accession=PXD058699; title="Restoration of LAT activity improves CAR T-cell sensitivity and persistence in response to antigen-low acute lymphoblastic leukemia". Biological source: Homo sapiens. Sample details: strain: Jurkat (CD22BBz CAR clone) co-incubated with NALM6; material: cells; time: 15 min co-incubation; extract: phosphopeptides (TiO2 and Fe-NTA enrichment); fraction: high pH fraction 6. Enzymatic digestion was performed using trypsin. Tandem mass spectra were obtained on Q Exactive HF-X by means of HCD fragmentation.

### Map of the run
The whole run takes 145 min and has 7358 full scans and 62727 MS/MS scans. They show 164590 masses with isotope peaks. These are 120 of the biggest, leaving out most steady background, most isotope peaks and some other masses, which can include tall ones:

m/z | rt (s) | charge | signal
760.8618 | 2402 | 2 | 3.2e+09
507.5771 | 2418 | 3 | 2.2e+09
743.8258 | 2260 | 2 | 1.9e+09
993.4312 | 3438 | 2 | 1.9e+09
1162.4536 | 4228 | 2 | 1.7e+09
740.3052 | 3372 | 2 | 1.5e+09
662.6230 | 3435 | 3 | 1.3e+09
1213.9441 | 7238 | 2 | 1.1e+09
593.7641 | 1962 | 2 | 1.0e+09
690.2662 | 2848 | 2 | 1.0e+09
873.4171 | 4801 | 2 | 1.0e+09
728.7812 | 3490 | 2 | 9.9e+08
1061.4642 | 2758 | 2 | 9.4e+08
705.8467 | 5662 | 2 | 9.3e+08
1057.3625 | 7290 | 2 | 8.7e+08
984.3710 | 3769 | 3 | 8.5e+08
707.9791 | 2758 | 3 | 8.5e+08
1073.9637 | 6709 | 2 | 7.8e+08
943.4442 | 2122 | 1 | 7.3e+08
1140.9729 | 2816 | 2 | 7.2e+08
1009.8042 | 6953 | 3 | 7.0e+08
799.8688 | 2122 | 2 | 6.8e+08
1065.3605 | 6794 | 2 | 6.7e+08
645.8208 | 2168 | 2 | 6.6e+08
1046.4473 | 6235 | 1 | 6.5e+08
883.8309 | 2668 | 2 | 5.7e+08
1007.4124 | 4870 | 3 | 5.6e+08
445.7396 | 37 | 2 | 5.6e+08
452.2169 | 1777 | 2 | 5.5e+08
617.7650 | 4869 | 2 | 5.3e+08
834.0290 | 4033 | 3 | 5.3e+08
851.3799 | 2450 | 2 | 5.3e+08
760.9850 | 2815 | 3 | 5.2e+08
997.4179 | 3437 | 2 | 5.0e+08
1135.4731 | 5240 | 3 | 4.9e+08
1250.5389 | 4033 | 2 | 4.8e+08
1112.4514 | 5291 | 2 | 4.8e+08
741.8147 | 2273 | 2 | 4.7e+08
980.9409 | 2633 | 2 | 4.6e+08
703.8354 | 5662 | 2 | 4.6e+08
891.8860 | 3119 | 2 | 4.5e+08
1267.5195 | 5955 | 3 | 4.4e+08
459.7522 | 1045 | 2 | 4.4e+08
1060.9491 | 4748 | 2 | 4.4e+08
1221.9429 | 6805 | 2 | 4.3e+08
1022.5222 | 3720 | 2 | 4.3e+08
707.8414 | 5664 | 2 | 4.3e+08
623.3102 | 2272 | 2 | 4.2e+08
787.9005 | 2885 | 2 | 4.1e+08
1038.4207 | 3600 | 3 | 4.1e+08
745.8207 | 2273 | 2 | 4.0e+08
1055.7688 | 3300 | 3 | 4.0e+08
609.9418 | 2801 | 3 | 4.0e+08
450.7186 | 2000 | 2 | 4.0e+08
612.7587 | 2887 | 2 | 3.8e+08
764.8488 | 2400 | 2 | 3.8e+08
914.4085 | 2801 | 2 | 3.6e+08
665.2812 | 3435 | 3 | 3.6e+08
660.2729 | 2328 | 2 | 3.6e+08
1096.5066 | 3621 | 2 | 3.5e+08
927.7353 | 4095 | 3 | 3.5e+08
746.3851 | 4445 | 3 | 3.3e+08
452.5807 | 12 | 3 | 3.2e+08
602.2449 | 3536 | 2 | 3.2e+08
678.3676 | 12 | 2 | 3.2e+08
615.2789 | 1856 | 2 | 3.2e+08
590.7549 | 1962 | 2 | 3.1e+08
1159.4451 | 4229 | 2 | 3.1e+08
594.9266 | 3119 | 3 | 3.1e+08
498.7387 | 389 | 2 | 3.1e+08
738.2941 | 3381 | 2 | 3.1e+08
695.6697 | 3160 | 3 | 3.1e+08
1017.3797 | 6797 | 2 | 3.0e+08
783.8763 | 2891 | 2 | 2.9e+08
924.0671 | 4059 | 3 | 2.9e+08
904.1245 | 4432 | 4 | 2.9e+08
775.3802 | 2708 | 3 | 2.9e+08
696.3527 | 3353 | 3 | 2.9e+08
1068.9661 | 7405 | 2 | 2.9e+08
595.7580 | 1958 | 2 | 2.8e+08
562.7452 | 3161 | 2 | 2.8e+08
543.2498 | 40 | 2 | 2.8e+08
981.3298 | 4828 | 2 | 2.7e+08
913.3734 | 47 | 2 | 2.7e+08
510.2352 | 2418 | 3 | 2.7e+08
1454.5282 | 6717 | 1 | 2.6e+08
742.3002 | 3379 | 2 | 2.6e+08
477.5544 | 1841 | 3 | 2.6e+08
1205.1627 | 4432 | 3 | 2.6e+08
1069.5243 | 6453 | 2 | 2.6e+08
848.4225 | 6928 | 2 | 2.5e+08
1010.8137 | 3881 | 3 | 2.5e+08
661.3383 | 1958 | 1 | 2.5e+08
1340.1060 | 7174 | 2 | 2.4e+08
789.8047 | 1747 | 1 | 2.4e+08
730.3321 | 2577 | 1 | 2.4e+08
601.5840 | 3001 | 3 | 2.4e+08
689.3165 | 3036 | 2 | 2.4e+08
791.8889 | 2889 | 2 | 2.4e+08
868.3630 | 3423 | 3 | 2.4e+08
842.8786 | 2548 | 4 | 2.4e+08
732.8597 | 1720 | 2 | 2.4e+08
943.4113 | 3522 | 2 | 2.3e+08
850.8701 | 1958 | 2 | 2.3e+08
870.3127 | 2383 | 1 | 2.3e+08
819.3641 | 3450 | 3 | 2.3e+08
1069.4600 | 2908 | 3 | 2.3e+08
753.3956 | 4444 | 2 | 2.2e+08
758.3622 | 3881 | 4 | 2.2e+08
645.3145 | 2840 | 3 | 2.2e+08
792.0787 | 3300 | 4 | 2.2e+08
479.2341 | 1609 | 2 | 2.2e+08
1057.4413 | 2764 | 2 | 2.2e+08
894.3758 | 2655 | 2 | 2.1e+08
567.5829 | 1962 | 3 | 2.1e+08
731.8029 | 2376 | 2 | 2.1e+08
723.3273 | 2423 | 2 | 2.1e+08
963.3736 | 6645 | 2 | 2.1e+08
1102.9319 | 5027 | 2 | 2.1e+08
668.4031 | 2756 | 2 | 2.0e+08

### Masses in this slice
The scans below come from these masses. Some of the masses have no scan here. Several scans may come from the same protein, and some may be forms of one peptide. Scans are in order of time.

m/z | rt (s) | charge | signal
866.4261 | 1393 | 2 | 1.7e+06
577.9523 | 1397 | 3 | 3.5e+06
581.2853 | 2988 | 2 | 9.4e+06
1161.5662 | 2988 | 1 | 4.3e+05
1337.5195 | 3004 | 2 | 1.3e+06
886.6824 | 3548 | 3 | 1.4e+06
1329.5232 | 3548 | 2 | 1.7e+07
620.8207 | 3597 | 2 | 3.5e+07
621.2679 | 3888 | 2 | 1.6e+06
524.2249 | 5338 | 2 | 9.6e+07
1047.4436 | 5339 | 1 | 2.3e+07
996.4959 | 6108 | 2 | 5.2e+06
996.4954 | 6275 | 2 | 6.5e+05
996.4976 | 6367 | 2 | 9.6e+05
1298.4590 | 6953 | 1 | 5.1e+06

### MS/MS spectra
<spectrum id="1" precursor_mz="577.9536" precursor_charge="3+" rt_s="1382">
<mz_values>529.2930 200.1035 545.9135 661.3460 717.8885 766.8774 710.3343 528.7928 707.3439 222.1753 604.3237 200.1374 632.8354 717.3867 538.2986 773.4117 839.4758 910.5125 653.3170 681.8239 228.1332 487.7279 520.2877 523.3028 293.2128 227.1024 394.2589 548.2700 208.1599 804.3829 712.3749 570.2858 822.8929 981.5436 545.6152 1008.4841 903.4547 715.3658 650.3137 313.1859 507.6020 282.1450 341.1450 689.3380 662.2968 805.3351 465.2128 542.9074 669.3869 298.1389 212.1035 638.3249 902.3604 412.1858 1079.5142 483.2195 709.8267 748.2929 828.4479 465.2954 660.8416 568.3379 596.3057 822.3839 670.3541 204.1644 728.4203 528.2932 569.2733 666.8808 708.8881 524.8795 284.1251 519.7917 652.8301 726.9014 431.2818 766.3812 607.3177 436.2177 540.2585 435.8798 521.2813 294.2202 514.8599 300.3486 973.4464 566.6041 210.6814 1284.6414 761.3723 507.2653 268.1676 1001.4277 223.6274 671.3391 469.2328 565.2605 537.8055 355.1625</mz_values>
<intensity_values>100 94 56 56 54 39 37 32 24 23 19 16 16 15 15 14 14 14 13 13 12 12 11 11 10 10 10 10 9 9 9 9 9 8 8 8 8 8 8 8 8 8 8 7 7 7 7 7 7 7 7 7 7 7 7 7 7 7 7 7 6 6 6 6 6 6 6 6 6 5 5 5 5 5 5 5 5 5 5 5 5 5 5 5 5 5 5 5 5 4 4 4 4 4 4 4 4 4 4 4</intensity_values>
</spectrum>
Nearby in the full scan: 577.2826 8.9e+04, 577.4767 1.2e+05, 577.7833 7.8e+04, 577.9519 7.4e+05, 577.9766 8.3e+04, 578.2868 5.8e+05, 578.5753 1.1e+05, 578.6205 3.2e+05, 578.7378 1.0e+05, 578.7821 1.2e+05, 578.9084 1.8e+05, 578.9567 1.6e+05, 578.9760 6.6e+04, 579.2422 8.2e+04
Annotation: 222.1753 = y2, 293.2128 = y3, 394.2589 = y4, 523.3028 = y5, 638.3249 = y6, 805.3351 = y7, 469.2328 = y8++, 1008.4841 = y9, 1079.5142 = y10, 540.2585 = y10++, 681.8239 = y13++, 710.3343 = y14++, 766.8774 = y15++, 200.1035 = b2, 313.1859 = b3, 653.3170 = b7, 204.1644 = y2-H2O, 839.4758 = y8-H3PO4, 910.5125 = y9-H3PO4, 981.5436 = y10-H3PO4, 604.3237 = y12-H3PO4++, 632.8354 = y13-H3PO4++, 661.3460 = y14-H3PO4++, 717.8885 = y15-H3PO4++, 822.3839 = y16-NH3++, 507.2653 = b6-NH3, 707.3439 = b8-NH3, 671.3391 = b14-H3PO4++, 212.1035 = GGP internal, 227.1024 = PE internal, 228.1332 = LGG internal, 284.1251 = GPE internal, 298.1389 = PEA internal, 341.1450 = GGPE internal, 355.1625 = GPEA internal, 822.8929 = y16-NH3++ isotope
First choice: AQLGGPEAAK(+4.03)S(+79.97)DETAAK(+4.03)
Confidence: very high
Alternatives: none found
Source protein: Heat shock protein beta-1 (HSPB1, P04792)

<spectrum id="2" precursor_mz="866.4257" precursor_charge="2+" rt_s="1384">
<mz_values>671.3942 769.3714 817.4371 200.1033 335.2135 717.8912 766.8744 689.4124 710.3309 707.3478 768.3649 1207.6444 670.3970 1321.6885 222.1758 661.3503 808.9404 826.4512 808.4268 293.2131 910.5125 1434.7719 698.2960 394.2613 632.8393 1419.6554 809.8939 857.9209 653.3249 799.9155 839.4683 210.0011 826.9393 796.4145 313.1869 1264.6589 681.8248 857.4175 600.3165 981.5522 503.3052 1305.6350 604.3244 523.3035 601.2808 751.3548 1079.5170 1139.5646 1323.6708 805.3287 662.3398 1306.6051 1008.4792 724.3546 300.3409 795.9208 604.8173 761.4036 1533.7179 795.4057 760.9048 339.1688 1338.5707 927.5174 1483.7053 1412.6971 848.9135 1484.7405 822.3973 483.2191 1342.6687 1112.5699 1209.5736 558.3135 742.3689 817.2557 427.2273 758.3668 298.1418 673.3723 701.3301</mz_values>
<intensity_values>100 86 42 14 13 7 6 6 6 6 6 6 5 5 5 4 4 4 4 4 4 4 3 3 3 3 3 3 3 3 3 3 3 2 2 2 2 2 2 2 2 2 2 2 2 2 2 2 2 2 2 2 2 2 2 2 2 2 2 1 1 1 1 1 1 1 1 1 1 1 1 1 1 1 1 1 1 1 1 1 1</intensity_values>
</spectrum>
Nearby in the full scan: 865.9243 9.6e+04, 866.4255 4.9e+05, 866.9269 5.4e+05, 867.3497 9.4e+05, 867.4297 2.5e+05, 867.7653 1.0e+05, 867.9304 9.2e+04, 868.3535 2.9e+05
Same neutral mass as scan 1, at another charge and at about the same time. Recurring here: scan 1's y4, y5, y7, y9, y10, y13++, y14++ and y15++.
Annotation: 222.1758 = y2, 293.2131 = y3, 394.2613 = y4, 523.3035 = y5, 805.3287 = y7, 1008.4792 = y9, 1079.5170 = y10, 1305.6350 = y12, 681.8248 = y13++, 1419.6554 = y14, 710.3309 = y14++, 766.8744 = y15++, 200.1033 = b2, 313.1869 = b3, 427.2273 = b5, 653.3249 = b7, 724.3546 = b8, 795.4057 = b9, 927.5174 = b10, 1338.5707 = b13, 839.4683 = y8-H3PO4, 910.5125 = y9-H3PO4, 981.5522 = y10-H3PO4, 1207.6444 = y12-H3PO4, 604.3244 = y12-H3PO4++, 1264.6589 = y13-H3PO4, 632.8393 = y13-H3PO4++, 1321.6885 = y14-H3PO4, 661.3503 = y14-H3PO4++, 701.3301 = y14-H2O++, 1434.7719 = y15-H3PO4, 717.8912 = y15-H3PO4++, 758.3668 = y15-NH3++, 822.3973 = y16-NH3++, 707.3478 = b8-NH3, 1412.6971 = b15-H3PO4, 1483.7053 = b16-H3PO4, 742.3689 = b16-H3PO4++, 817.4371 = precursor-H3PO4++, 857.4175 = precursor-H2O++, 857.9209 = precursor-NH3++, 298.1418 = PEA internal
First choice: AQLGGPEAAK(+4.03)S(+79.97)DETAAK(+4.03)
Confidence: very high
Alternatives: none found
Source protein: Heat shock protein beta-1 (HSPB1, P04792)

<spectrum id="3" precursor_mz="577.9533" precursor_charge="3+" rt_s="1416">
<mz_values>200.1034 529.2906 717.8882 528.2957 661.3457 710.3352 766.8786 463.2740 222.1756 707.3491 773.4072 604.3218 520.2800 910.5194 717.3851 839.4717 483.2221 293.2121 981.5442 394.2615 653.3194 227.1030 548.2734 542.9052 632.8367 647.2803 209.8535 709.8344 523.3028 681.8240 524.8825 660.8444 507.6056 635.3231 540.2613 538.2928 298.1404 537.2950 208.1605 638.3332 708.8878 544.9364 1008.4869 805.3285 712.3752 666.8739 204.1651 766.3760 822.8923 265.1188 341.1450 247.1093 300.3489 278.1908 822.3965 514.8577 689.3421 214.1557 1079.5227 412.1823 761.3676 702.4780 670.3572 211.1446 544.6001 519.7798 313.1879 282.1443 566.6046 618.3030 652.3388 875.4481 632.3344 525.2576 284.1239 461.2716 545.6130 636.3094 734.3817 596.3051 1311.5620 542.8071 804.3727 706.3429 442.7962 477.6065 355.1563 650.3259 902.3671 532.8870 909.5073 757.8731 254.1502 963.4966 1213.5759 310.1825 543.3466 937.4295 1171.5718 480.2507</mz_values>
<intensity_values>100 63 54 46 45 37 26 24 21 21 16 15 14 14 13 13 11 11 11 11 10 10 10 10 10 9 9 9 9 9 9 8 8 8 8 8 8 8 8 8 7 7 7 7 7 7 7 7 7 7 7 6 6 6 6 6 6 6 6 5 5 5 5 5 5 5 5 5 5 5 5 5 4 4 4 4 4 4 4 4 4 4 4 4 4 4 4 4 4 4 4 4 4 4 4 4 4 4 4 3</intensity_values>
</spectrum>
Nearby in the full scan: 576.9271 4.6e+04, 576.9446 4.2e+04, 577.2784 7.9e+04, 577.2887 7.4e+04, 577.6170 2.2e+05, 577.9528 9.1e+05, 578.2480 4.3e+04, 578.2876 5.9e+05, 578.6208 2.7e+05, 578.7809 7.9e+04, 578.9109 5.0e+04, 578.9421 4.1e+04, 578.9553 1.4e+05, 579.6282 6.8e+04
Same precursor as scan 1. Shared peaks include scan 1's y6, y7, y9, y10, y10++, y13++, y14++ and y15++.
Annotation: 222.1756 = y2, 293.2121 = y3, 394.2615 = y4, 523.3028 = y5, 638.3332 = y6, 805.3285 = y7, 1008.4869 = y9, 1079.5227 = y10, 540.2613 = y10++, 681.8240 = y13++, 710.3352 = y14++, 766.8786 = y15++, 200.1034 = b2, 313.1879 = b3, 204.1651 = y2-H2O, 839.4717 = y8-H3PO4, 981.5442 = y10-H3PO4, 604.3218 = y12-H3PO4++, 632.8367 = y13-H3PO4++, 661.3457 = y14-H3PO4++, 717.8882 = y15-H3PO4++, 757.8731 = y15-H2O++, 822.3965 = y16-NH3++, 909.5073 = b10-H2O, 227.1030 = PE internal, 284.1239 = GPE internal, 298.1404 = PEA internal, 341.1450 = GGPE internal, 822.8923 = y16-NH3++ isotope
First choice: AQLGGPEAAK(+4.03)S(+79.97)DETAAK(+4.03)
Confidence: very high
Alternatives: none found
Source protein: Heat shock protein beta-1 (HSPB1, P04792)

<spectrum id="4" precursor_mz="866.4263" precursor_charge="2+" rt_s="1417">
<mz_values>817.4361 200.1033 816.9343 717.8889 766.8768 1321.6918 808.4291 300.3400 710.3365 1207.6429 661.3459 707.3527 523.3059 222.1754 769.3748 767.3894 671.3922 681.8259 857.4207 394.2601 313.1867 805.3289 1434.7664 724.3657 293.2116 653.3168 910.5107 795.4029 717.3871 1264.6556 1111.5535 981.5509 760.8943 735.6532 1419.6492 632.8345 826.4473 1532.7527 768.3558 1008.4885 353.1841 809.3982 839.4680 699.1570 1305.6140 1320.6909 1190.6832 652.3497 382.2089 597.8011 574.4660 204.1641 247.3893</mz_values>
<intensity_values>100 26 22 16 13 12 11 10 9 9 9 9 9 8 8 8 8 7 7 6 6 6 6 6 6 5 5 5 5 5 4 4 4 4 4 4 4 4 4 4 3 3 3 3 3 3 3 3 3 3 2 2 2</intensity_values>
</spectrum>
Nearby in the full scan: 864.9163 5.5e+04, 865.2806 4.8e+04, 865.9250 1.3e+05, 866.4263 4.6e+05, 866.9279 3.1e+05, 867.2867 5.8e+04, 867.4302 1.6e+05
Same neutral mass as scan 3, in a different charge state and at about the same time. Recurring here: that scan's y3, y4, y5, y7, y9, y13++, y14++ and y15++.
Annotation: 222.1754 = y2, 293.2116 = y3, 394.2601 = y4, 523.3059 = y5, 805.3289 = y7, 1008.4885 = y9, 1305.6140 = y12, 681.8259 = y13++, 1419.6492 = y14, 710.3365 = y14++, 1532.7527 = y15, 766.8768 = y15++, 200.1033 = b2, 313.1867 = b3, 653.3168 = b7, 724.3657 = b8, 795.4029 = b9, 204.1641 = y2-H2O, 707.3527 = y7-H3PO4, 839.4680 = y8-H3PO4, 981.5509 = y10-H3PO4, 1207.6429 = y12-H3PO4, 1264.6556 = y13-H3PO4, 632.8345 = y13-H3PO4++, 1321.6918 = y14-H3PO4, 661.3459 = y14-H3PO4++, 1434.7664 = y15-H3PO4, 717.8889 = y15-H3PO4++, 353.1841 = b4-NH3, 910.5107 = b10-NH3, 1111.5535 = b12-H3PO4, 817.4361 = precursor-H3PO4++, 857.4207 = precursor-H2O++
First choice: AQLGGPEAAK(+4.03)S(+79.97)DETAAK(+4.03)
Confidence: very high
Alternatives: none found
Source protein: Heat shock protein beta-1 (HSPB1, P04792)

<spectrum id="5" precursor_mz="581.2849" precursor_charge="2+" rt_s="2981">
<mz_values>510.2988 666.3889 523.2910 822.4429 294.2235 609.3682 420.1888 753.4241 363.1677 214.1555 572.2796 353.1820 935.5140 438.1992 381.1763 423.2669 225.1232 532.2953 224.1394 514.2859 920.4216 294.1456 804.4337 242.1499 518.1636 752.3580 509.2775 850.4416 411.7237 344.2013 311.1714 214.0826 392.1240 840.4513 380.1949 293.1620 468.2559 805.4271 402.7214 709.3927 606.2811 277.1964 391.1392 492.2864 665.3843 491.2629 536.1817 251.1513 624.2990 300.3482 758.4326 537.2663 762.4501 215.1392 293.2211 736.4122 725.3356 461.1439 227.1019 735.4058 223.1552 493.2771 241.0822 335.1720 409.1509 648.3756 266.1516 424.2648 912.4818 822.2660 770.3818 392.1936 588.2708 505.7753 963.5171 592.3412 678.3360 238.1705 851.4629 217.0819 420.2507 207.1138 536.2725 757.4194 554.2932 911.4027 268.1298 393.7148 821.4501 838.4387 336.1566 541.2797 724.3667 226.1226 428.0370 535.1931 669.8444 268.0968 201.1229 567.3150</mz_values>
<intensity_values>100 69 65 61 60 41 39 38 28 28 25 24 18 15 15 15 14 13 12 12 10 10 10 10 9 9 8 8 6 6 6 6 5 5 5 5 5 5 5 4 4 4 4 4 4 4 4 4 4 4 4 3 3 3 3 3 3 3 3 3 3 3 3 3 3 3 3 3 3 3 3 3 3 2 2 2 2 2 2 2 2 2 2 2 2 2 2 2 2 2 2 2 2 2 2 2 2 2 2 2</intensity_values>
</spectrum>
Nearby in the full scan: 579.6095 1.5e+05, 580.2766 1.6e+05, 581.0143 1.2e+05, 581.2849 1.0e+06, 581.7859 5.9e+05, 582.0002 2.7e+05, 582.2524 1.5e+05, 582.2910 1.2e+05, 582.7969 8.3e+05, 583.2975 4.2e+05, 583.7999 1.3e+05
Annotation: 294.2235 = y2, 423.2669 = y3, 510.2988 = y4, 609.3682 = y5, 666.3889 = y6, 753.4241 = y7, 920.4216 = y8, 242.1499 = b2, 409.1509 = b3, 277.1964 = y2-NH3, 492.2864 = y4-H2O, 493.2771 = y4-NH3, 592.3412 = y5-NH3, 648.3756 = y6-H2O, 735.4058 = y7-H2O, 822.4429 = y8-H3PO4, 411.7237 = y8-H3PO4++, 224.1394 = b2-H2O, 225.1232 = b2-NH3, 311.1714 = b3-H3PO4, 391.1392 = b3-H2O, 392.1240 = b3-NH3, 535.1931 = b5-H2O, 536.1817 = b5-NH3, 554.2932 = b6-H3PO4, 214.1555 = a2, 532.2953 = precursor-H3PO4++, 572.2796 = precursor-H2O++, 217.0819 = SE internal
First choice: QLS(+79.97)SGVSEIR(+6.02)
Confidence: very high
Alternatives: none found
Source protein: Heat shock protein beta-1 (HSPB1, P04792)

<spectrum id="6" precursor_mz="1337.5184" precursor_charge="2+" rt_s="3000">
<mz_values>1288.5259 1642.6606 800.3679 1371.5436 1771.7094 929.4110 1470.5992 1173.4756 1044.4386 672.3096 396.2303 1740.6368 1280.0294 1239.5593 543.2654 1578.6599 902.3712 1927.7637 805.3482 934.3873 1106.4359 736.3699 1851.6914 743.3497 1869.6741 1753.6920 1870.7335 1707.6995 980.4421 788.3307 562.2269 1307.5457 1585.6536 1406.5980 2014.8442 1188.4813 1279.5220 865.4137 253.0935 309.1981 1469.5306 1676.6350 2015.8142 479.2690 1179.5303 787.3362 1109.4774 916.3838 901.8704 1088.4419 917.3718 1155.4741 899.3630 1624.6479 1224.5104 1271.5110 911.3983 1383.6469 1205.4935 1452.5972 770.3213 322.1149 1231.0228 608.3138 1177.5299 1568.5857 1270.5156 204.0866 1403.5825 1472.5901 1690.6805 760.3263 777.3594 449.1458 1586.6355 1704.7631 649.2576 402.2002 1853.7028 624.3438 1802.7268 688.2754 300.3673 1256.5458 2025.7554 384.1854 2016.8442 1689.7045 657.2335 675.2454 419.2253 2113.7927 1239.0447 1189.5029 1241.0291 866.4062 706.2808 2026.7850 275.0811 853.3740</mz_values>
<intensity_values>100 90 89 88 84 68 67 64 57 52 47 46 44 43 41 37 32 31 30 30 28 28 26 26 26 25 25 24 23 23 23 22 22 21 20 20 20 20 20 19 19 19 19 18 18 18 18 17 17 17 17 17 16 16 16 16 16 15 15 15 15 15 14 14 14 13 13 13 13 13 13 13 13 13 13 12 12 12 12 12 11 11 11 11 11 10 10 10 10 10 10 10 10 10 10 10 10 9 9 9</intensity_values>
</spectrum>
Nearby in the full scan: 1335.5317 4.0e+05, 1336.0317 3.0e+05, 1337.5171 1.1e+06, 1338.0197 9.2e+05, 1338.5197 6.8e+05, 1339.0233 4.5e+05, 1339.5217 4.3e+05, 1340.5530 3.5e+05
Annotation: 309.1981 = y2, 396.2303 = y3, 543.2654 = y4, 672.3096 = y5, 743.3497 = y6, 800.3679 = y7, 929.4110 = y8, 1044.4386 = y9, 1173.4756 = y10, 1288.5259 = y11, 1469.5306 = y12, 1568.5857 = y13, 1740.6368 = y15, 1869.6741 = y16, 2025.7554 = y18, 402.2002 = b4, 562.2269 = b5, 649.2576 = b6, 706.2808 = b7, 805.3482 = b8, 934.3873 = b9, 1106.4359 = b11, 1205.4935 = b12, 479.2690 = y4-CH4SO, 608.3138 = y5-CH4SO, 736.3699 = y7-CH4SO, 865.4137 = y8-CH4SO, 911.3983 = y8-H2O, 980.4421 = y9-CH4SO, 1109.4774 = y10-CH4SO, 1155.4741 = y10-H2O, 1224.5104 = y11-CH4SO, 1270.5156 = y11-H2O, 1371.5436 = y12-H3PO4, 1470.5992 = y13-H3PO4, 1585.6536 = y14-H3PO4, 1642.6606 = y15-H3PO4, 1676.6350 = y15-CH4SO, 1771.7094 = y16-H3PO4, 1851.6914 = y16-H2O, 1927.7637 = y18-H3PO4, 2014.8442 = y19-H3PO4, 384.1854 = b4-H2O, 688.2754 = b7-H2O, 787.3362 = b8-H2O, 788.3307 = b8-NH3, 916.3838 = b9-H2O, 917.3718 = b9-NH3, 1088.4419 = b11-H2O, 1188.4813 = b12-NH3, 1403.5825 = b14-H3PO4, 2113.7927 = b20-H2O, 777.3594 = a8, 275.0811 = NC(+57.02) internal, 449.1458 = SSNC(+57.02) internal, 1271.5110 = y11-H2O isotope
First choice: LSSNC(+57.02)SGVEGDVT(+79.97)DEDEGAEM(+15.99)SQR(+6.02)
Confidence: very high
Alternatives: none found
Source protein: Inactive phospholipase C-like protein 2 (PLCL2, Q9UPR0)

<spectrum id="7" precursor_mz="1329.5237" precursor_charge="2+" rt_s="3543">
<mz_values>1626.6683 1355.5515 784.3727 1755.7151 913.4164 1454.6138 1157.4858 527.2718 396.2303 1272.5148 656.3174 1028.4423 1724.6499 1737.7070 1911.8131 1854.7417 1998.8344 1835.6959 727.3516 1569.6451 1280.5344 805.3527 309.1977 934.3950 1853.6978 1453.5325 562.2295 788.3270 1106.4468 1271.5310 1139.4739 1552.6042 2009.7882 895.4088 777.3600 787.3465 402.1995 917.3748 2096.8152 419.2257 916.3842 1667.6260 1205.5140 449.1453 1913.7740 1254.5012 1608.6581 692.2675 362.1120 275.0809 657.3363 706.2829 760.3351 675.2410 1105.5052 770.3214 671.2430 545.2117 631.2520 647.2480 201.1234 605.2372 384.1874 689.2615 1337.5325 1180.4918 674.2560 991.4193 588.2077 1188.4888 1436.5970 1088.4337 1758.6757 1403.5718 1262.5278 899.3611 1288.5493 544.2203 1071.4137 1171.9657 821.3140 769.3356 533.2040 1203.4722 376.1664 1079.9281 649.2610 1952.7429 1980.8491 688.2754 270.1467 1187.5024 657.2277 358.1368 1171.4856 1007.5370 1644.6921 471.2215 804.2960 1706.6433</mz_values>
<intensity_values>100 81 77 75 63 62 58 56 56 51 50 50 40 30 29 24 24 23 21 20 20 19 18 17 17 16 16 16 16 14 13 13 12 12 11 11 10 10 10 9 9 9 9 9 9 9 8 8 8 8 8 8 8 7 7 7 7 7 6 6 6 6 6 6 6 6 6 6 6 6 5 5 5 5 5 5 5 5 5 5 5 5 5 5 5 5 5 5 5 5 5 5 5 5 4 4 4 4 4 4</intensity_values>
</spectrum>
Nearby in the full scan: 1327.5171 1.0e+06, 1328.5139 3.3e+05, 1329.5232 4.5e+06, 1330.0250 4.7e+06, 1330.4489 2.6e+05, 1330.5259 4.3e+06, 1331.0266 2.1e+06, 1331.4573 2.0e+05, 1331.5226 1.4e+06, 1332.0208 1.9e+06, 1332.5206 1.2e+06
Against scan 6, this peptide measures about 15.99 Da lighter. Shared peaks include that scan's b6, b7, b8, b9, b11, b12, y2 and y3. Shifted by that mass: that scan's y4 to 527.2718, y5 to 656.3174, y6 to 727.3516, y7 to 784.3727, y8 to 913.4164.
Annotation: 309.1977 = y2, 396.2303 = y3, 527.2718 = y4, 656.3174 = y5, 727.3516 = y6, 784.3727 = y7, 913.4164 = y8, 1028.4423 = y9, 1157.4858 = y10, 1272.5148 = y11, 1453.5325 = y12, 1552.6042 = y13, 1667.6260 = y14, 1724.6499 = y15, 1853.6978 = y16, 1952.7429 = y17, 2009.7882 = y18, 2096.8152 = y19, 201.1234 = b2, 402.1995 = b4, 562.2295 = b5, 649.2610 = b6, 706.2829 = b7, 805.3527 = b8, 934.3950 = b9, 991.4193 = b10, 1106.4468 = b11, 1205.5140 = b12, 895.4088 = y8-H2O, 1139.4739 = y10-H2O, 1254.5012 = y11-H2O, 1355.5515 = y12-H3PO4, 1454.6138 = y13-H3PO4, 1569.6451 = y14-H3PO4, 1626.6683 = y15-H3PO4, 1706.6433 = y15-H2O, 1755.7151 = y16-H3PO4, 1835.6959 = y16-H2O, 1911.8131 = y18-H3PO4, 1998.8344 = y19-H3PO4, 1079.9281 = y20-H3PO4++, 270.1467 = b3-H2O, 384.1874 = b4-H2O, 544.2203 = b5-H2O, 631.2520 = b6-H2O, 688.2754 = b7-H2O, 689.2615 = b7-NH3, 787.3465 = b8-H2O, 788.3270 = b8-NH3, 916.3842 = b9-H2O, 917.3748 = b9-NH3, 1088.4337 = b11-H2O, 1187.5024 = b12-H2O, 1188.4888 = b12-NH3, 1288.5493 = b13-H3PO4, 1403.5718 = b14-H3PO4, 777.3600 = a8, 1280.5344 = precursor-H3PO4++, 275.0809 = NC(+57.02) internal, 362.1120 = SNC(+57.02) internal, 449.1453 = SSNC(+57.02) internal
First choice: LSSNC(+57.02)SGVEGDVT(+79.97)DEDEGAEMSQR(+6.02)
Confidence: very high
Alternatives: none found
Source protein: Inactive phospholipase C-like protein 2 (PLCL2, Q9UPR0)

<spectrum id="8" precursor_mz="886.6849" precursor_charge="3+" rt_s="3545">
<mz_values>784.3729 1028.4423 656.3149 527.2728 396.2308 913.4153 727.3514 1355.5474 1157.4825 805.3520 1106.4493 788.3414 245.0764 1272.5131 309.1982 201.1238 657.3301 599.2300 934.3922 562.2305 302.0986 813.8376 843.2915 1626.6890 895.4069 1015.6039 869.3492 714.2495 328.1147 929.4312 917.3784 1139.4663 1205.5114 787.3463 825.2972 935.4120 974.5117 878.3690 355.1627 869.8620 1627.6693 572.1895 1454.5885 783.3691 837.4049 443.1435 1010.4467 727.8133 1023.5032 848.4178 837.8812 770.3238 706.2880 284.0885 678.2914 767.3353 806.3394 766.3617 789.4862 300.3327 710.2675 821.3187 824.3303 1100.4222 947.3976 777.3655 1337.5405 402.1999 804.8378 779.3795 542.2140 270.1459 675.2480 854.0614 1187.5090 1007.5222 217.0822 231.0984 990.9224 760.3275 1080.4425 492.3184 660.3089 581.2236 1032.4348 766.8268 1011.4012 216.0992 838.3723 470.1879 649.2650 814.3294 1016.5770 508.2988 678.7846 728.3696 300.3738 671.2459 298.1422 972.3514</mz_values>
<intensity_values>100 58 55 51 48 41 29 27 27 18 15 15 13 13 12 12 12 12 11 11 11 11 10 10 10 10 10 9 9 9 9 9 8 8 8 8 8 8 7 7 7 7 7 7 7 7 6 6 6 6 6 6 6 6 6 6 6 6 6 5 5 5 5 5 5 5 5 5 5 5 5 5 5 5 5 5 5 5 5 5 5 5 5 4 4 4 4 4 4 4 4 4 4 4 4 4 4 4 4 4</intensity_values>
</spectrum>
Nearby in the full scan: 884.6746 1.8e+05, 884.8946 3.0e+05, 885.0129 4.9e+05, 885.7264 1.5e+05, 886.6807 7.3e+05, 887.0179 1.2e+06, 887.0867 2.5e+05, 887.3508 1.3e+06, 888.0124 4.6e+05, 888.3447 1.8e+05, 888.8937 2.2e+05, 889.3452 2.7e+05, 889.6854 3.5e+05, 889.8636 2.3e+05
The same neutral mass as scan 7, at another charge and at about the same time. Shared peaks include scan 7's y4, y5, y6, y7, y8, y9, y10 and y11.
Annotation: 309.1982 = y2, 396.2308 = y3, 527.2728 = y4, 656.3149 = y5, 727.3514 = y6, 784.3729 = y7, 913.4153 = y8, 1028.4423 = y9, 1157.4825 = y10, 1272.5131 = y11, 201.1238 = b2, 402.1999 = b4, 562.2305 = b5, 649.2650 = b6, 706.2880 = b7, 805.3520 = b8, 934.3922 = b9, 1106.4493 = b11, 1205.5114 = b12, 766.3617 = y7-H2O, 895.4069 = y8-H2O, 1139.4663 = y10-H2O, 1355.5474 = y12-H3PO4, 727.8133 = y13-H3PO4++, 813.8376 = y15-H3PO4++, 270.1459 = b3-H2O, 787.3463 = b8-H2O, 1187.5090 = b12-H2O, 678.2914 = a7, 216.0992 = SQ internal, 217.0822 = DE-CO internal, 245.0764 = DE internal, 284.0885 = EGD-H2O internal, 302.0986 = EGD internal
First choice: LSSNC(+57.02)SGVEGDVT(+79.97)DEDEGAEMSQR(+6.02)
Confidence: very high
Alternatives: none found
Source protein: Inactive phospholipase C-like protein 2 (PLCL2, Q9UPR0)

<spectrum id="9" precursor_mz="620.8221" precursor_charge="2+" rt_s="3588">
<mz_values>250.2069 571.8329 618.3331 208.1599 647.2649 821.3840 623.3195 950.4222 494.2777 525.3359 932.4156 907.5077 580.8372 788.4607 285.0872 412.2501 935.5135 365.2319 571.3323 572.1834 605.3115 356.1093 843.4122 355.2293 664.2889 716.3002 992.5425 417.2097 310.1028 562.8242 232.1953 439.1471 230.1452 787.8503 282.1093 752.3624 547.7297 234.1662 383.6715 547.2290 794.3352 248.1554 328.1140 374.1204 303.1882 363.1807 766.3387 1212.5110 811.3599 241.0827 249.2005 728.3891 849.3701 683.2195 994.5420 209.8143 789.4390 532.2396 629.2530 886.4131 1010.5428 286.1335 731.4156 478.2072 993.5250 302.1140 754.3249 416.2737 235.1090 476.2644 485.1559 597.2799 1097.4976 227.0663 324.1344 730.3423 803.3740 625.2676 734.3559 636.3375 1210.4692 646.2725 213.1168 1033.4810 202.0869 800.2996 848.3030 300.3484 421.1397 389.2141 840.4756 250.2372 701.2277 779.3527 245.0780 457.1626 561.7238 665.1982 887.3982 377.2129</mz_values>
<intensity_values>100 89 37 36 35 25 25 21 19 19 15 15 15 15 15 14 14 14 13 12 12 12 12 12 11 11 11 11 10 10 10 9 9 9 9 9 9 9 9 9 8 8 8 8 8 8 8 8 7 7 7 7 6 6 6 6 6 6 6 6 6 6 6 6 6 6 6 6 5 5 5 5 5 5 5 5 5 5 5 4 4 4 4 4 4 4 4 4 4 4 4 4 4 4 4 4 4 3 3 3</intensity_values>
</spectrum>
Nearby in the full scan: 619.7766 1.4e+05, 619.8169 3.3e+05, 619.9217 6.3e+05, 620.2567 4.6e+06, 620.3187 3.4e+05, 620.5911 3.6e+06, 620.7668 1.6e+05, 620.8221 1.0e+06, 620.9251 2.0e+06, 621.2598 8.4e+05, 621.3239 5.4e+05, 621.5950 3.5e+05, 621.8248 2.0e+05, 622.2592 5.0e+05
Annotation: 208.1599 = y2, 355.2293 = y3, 412.2501 = y4, 525.3359 = y5, 840.4756 = y8, 234.1662 = b2, 716.3002 = b6, 886.4131 = b8, 1033.4810 = b9, 303.1882 = b3-H3PO4, 416.2737 = b4-H3PO4, 618.3331 = b6-H3PO4, 731.4156 = b7-H3PO4, 935.5135 = b9-H3PO4, 571.8329 = precursor-H3PO4++
First choice: R(+6.02)AS(+79.97)LSDIGFGK(+4.03)
Confidence: high
Alternatives: R(+6.02)ASLS(+79.97)DIGFGK(+4.03) (very low)
Source protein: Cyclin-dependent kinase 18 (CDK18, Q07002)

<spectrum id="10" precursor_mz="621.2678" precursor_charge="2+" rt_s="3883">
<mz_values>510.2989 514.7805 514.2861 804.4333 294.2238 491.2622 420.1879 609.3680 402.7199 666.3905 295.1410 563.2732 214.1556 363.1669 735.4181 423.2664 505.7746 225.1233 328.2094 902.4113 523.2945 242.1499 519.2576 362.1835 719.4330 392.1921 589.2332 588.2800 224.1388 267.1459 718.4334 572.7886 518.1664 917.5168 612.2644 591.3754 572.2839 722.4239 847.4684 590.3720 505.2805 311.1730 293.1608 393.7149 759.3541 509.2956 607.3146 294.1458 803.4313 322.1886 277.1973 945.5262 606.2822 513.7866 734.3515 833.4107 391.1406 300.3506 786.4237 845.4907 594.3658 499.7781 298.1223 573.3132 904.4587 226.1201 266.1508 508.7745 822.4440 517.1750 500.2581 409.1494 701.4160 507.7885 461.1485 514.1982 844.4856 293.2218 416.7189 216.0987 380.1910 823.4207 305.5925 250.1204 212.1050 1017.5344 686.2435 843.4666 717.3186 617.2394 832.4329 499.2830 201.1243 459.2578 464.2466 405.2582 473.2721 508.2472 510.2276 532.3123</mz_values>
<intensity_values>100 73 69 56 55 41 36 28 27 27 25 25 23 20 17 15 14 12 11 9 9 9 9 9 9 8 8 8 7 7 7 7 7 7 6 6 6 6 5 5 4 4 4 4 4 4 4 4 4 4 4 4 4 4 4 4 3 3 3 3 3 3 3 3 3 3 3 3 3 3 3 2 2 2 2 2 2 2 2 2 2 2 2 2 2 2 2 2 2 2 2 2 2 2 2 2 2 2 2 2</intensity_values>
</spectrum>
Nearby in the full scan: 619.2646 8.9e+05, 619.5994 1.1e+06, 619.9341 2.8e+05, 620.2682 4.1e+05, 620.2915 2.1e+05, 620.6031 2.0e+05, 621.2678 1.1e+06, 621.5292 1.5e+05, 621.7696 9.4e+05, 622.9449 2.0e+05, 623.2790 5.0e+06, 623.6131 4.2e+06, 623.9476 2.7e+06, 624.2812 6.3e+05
Against scan 5, the neutral mass is about 79.97 Da heavier. Shared peaks include that scan's b2, b3, y2, y3, y4, y5 and y6.
Annotation: 294.2238 = y2, 423.2664 = y3, 510.2989 = y4, 609.3680 = y5, 666.3905 = y6, 242.1499 = b2, 409.1494 = b3, 277.1973 = y2-NH3, 405.2582 = y3-H2O, 735.4181 = y7-H3PO4, 902.4113 = y8-H3PO4, 508.2472 = y9-H3PO4++, 224.1388 = b2-H2O, 225.1233 = b2-NH3, 311.1730 = b3-H3PO4, 391.1406 = b3-H2O, 214.1556 = a2, 572.2839 = precursor-H3PO4++, 612.2644 = precursor-H2O++, 572.7886 = precursor-H3PO4++ isotope
First choice: QLS(+79.97)S(+79.97)GVSEIR(+6.02)
Confidence: very high
Alternatives: none found
Source protein: Heat shock protein beta-1 (HSPB1, P04792)

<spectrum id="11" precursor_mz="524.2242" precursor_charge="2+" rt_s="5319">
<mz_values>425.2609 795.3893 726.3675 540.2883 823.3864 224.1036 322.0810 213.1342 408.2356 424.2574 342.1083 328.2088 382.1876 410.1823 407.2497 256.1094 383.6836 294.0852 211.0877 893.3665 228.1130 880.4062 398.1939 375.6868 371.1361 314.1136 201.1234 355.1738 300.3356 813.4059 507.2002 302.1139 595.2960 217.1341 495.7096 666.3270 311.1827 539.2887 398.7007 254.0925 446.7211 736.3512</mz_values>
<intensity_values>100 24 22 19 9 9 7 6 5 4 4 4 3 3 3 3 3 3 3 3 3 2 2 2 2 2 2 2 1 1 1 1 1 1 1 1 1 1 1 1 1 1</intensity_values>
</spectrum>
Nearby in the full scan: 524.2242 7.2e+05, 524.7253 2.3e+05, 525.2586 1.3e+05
Annotation: 328.2088 = y2, 425.2609 = y3, 540.2883 = y4, 726.3675 = y5, 893.3665 = y6, 495.7096 = y7++, 322.0810 = b3, 311.1827 = y2-NH3, 407.2497 = y3-H2O, 408.2356 = y3-NH3, 355.1738 = y5-NH3++, 795.3893 = y6-H3PO4, 398.1939 = y6-H3PO4++, 446.7211 = y7-H3PO4++, 224.1036 = b3-H3PO4, 410.1823 = b4-H3PO4, 294.0852 = a3, 302.1139 = WD internal
First choice: GPS(+79.97)WDPFR(+6.02)
Confidence: very high
Alternatives: none found
Source protein: Heat shock protein beta-1 (HSPB1, P04792)

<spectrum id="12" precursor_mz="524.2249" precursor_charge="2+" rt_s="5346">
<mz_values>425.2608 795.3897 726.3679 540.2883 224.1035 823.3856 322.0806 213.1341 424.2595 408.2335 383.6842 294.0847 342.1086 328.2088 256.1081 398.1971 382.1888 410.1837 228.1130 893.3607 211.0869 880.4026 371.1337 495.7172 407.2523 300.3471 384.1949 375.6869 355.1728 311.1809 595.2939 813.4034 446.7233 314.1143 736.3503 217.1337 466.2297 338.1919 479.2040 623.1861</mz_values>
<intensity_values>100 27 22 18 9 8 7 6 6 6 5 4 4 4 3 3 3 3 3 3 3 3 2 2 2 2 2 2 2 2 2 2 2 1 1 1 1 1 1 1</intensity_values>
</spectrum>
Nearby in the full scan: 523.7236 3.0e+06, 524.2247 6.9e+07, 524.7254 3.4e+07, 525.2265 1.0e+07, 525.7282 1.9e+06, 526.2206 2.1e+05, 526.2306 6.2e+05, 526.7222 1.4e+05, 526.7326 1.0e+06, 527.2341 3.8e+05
Same precursor as scan 11 and at about the same time. Shared peaks include scan 11's b3, y2, y3, y4, y5, y6 and y7++.
Annotation: 328.2088 = y2, 425.2608 = y3, 540.2883 = y4, 726.3679 = y5, 893.3607 = y6, 495.7172 = y7++, 322.0806 = b3, 623.1861 = b5, 311.1809 = y2-NH3, 407.2523 = y3-H2O, 408.2335 = y3-NH3, 355.1728 = y5-NH3++, 795.3897 = y6-H3PO4, 398.1971 = y6-H3PO4++, 446.7233 = y7-H3PO4++, 224.1035 = b3-H3PO4, 410.1837 = b4-H3PO4, 294.0847 = a3
First choice: GPS(+79.97)WDPFR(+6.02)
Confidence: very high
Alternatives: none found
Source protein: Heat shock protein beta-1 (HSPB1, P04792)

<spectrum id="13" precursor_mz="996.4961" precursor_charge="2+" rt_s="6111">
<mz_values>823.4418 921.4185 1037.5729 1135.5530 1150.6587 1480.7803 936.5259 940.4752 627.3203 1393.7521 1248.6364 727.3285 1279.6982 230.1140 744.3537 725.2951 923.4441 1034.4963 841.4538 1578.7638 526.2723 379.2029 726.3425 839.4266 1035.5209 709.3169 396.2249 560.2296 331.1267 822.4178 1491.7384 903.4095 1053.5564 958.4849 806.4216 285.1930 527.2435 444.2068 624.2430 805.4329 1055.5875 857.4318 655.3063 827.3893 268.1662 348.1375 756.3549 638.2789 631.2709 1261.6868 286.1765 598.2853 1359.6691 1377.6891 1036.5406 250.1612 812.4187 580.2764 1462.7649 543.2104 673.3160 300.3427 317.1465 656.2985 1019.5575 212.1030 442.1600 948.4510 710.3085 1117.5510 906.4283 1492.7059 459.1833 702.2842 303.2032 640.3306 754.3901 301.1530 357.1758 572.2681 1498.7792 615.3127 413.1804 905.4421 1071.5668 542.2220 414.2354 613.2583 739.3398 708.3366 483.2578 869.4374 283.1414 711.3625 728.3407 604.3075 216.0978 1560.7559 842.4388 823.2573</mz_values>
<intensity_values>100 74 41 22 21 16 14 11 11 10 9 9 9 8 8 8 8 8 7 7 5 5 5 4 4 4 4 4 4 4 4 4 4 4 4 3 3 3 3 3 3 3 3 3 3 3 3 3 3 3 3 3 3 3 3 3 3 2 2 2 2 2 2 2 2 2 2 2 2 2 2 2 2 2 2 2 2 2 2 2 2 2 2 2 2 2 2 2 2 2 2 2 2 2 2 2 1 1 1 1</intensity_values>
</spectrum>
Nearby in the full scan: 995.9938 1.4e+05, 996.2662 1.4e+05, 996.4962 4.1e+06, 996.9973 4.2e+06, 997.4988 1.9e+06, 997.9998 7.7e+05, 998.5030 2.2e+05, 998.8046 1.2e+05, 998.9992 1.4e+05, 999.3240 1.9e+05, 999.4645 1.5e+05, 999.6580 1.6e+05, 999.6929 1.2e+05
Annotation: 348.1375 = y2, 624.2430 = y4, 725.2951 = y5, 921.4185 = y7, 1034.4963 = y8, 1135.5530 = y9, 1248.6364 = y10, 1377.6891 = y11, 1491.7384 = y12, 1578.7638 = y13, 286.1765 = b3, 414.2354 = b4, 615.3127 = b6, 744.3537 = b7, 857.4318 = b8, 958.4849 = b9, 1071.5668 = b10, 250.1612 = y2-H3PO4, 379.2029 = y3-H3PO4, 526.2723 = y4-H3PO4, 627.3203 = y5-H3PO4, 823.4418 = y7-H3PO4, 903.4095 = y7-H2O, 936.5259 = y8-H3PO4, 1037.5729 = y9-H3PO4, 1117.5510 = y9-H2O, 1150.6587 = y10-H3PO4, 1279.6982 = y11-H3PO4, 1359.6691 = y11-H2O, 1393.7521 = y12-H3PO4, 1480.7803 = y13-H3PO4, 1560.7559 = y13-H2O, 268.1662 = b3-H2O, 396.2249 = b4-H2O, 483.2578 = b5-H2O, 598.2853 = b6-NH3, 726.3425 = b7-H2O, 727.3285 = b7-NH3, 839.4266 = b8-H2O, 940.4752 = b9-H2O, 1053.5564 = b10-H2O, 1498.7792 = b14-NH3, 212.1030 = TQ-H2O internal, 216.0978 = QS internal, 230.1140 = TQ internal, 283.1414 = ATQ-H2O internal, 301.1530 = ATQ internal, 317.1465 = TQS internal, 331.1267 = SNE internal, 357.1758 = NEI internal, 444.2068 = SNEI internal, 459.1833 = QSNE internal
First choice: LATQSNEITIPVTFES(+79.97)R(+6.02)
Confidence: very high
Alternatives: none found
Source protein: Heat shock protein beta-1 (HSPB1, P04792)

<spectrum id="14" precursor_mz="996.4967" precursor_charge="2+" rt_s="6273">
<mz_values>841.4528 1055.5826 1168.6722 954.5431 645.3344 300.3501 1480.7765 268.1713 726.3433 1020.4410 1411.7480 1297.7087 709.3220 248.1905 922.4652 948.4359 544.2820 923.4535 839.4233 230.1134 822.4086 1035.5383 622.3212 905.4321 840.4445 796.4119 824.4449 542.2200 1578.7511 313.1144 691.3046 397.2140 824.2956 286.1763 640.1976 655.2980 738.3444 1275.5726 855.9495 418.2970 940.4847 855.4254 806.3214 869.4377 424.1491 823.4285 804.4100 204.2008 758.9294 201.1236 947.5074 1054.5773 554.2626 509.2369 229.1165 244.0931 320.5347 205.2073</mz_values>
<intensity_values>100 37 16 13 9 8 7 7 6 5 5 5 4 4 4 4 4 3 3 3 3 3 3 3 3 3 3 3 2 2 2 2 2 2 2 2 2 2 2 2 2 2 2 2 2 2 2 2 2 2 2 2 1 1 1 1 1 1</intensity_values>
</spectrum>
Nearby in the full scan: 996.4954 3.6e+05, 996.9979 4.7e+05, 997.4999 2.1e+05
Annotation: 268.1713 = y2, 397.2140 = y3, 544.2820 = y4, 645.3344 = y5, 841.4528 = y7, 954.5431 = y8, 1055.5826 = y9, 1168.6722 = y10, 1297.7087 = y11, 1411.7480 = y12, 1578.7511 = y13, 286.1763 = b3, 1480.7765 = y13-H3PO4, 726.3433 = b7-H3PO4, 839.4233 = b8-H3PO4, 1020.4410 = b9-H2O, 947.5074 = precursor-H3PO4++, 201.1236 = VT internal, 230.1134 = TQ internal, 244.0931 = NE internal
First choice: LATQS(+79.97)NEITIPVTFESR(+6.02)
Confidence: very high
Alternatives: none found
Source protein: Heat shock protein beta-1 (HSPB1, P04792)

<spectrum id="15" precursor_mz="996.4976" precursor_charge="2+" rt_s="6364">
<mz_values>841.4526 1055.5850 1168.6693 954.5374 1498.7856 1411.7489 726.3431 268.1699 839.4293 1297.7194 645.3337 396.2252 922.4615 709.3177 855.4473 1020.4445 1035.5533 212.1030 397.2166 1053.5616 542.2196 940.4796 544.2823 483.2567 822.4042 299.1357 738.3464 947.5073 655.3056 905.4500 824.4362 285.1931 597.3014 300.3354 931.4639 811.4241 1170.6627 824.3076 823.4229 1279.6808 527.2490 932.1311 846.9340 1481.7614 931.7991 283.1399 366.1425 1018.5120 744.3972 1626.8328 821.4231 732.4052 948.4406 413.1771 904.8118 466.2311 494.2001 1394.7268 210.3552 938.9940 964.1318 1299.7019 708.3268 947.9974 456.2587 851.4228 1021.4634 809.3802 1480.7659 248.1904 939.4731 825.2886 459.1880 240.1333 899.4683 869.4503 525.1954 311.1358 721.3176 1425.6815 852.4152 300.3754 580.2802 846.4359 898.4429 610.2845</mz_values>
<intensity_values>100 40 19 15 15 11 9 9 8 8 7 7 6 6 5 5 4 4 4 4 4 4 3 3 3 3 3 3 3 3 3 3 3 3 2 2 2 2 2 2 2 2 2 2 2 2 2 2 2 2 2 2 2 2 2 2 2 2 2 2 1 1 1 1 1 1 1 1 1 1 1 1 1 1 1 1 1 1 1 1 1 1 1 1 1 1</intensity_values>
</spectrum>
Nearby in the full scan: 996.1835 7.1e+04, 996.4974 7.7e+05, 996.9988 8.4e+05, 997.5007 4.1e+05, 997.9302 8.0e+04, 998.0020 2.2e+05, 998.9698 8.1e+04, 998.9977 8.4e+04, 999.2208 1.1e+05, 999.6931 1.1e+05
Same precursor as scan 14, but 2 min later. A modification may sit on another residue here, which would move the fragments between the two sites. Shared peaks include that scan's y4, y5, y7, y8, y9, y10, y11 and y12.
Annotation: 268.1699 = y2, 397.2166 = y3, 544.2823 = y4, 645.3337 = y5, 744.3972 = y6, 841.4526 = y7, 954.5374 = y8, 1055.5850 = y9, 1168.6693 = y10, 1297.7194 = y11, 1411.7489 = y12, 1498.7856 = y13, 1626.8328 = y14, 366.1425 = b3, 494.2001 = b4, 824.3076 = b7, 527.2490 = y4-NH3, 824.4362 = y7-NH3, 1279.6808 = y11-H2O, 1394.7268 = y12-NH3, 1480.7659 = y13-H2O, 1481.7614 = y13-NH3, 855.4473 = y15-H3PO4++, 396.2252 = b4-H3PO4, 483.2567 = b5-H3PO4, 597.3014 = b6-H3PO4, 726.3431 = b7-H3PO4, 839.4293 = b8-H3PO4, 940.4796 = b9-H3PO4, 1020.4445 = b9-H2O, 1053.5616 = b10-H3PO4, 947.5073 = precursor-H3PO4++
First choice: LAT(+79.97)QSNEITIPVTFESR(+6.02)
Confidence: very high
Alternatives: none found
Source protein: Heat shock protein beta-1 (HSPB1, P04792)

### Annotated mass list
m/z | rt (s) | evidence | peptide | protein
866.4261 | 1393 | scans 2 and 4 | AQLGGPEAAK(+4.03)S(+79.97)DETAAK(+4.03) | HSPB1
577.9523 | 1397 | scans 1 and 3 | AQLGGPEAAK(+4.03)S(+79.97)DETAAK(+4.03) | HSPB1
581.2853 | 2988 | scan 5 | QLS(+79.97)SGVSEIR(+6.02) | HSPB1
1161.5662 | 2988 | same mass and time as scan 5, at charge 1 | QLS(+79.97)SGVSEIR(+6.02) | HSPB1
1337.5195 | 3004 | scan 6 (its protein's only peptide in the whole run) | LSSNC(+57.02)SGVEGDVT(+79.97)DEDEGAEM(+15.99)SQR(+6.02) | PLCL2 (rests on one peptide)
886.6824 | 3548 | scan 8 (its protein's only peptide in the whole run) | LSSNC(+57.02)SGVEGDVT(+79.97)DEDEGAEMSQR(+6.02) | PLCL2 (rests on one peptide)
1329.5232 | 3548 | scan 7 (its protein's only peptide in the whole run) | LSSNC(+57.02)SGVEGDVT(+79.97)DEDEGAEMSQR(+6.02) | PLCL2 (rests on one peptide)
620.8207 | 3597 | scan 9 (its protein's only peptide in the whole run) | R(+6.02)AS(+79.97)LSDIGFGK(+4.03) (site uncertain) | CDK18 (rests on one peptide)
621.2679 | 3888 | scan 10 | QLS(+79.97)S(+79.97)GVSEIR(+6.02) | HSPB1
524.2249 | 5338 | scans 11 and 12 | GPS(+79.97)WDPFR(+6.02) | HSPB1
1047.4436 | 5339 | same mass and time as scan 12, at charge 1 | GPS(+79.97)WDPFR(+6.02) | HSPB1
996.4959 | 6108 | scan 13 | LATQSNEITIPVTFES(+79.97)R(+6.02) | HSPB1
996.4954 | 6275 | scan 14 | LATQS(+79.97)NEITIPVTFESR(+6.02) | HSPB1
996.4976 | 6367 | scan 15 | LAT(+79.97)QSNEITIPVTFESR(+6.02) | HSPB1
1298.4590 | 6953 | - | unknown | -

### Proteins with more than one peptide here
- Scans 1, 2, 3, 4, 5, 10, 11, 12, 13, 14 and 15: 4 peptides of Heat shock protein beta-1 (HSPB1, P04792). These scans cover residues 13-20, 80-89 and 172-205 of its 205 residues.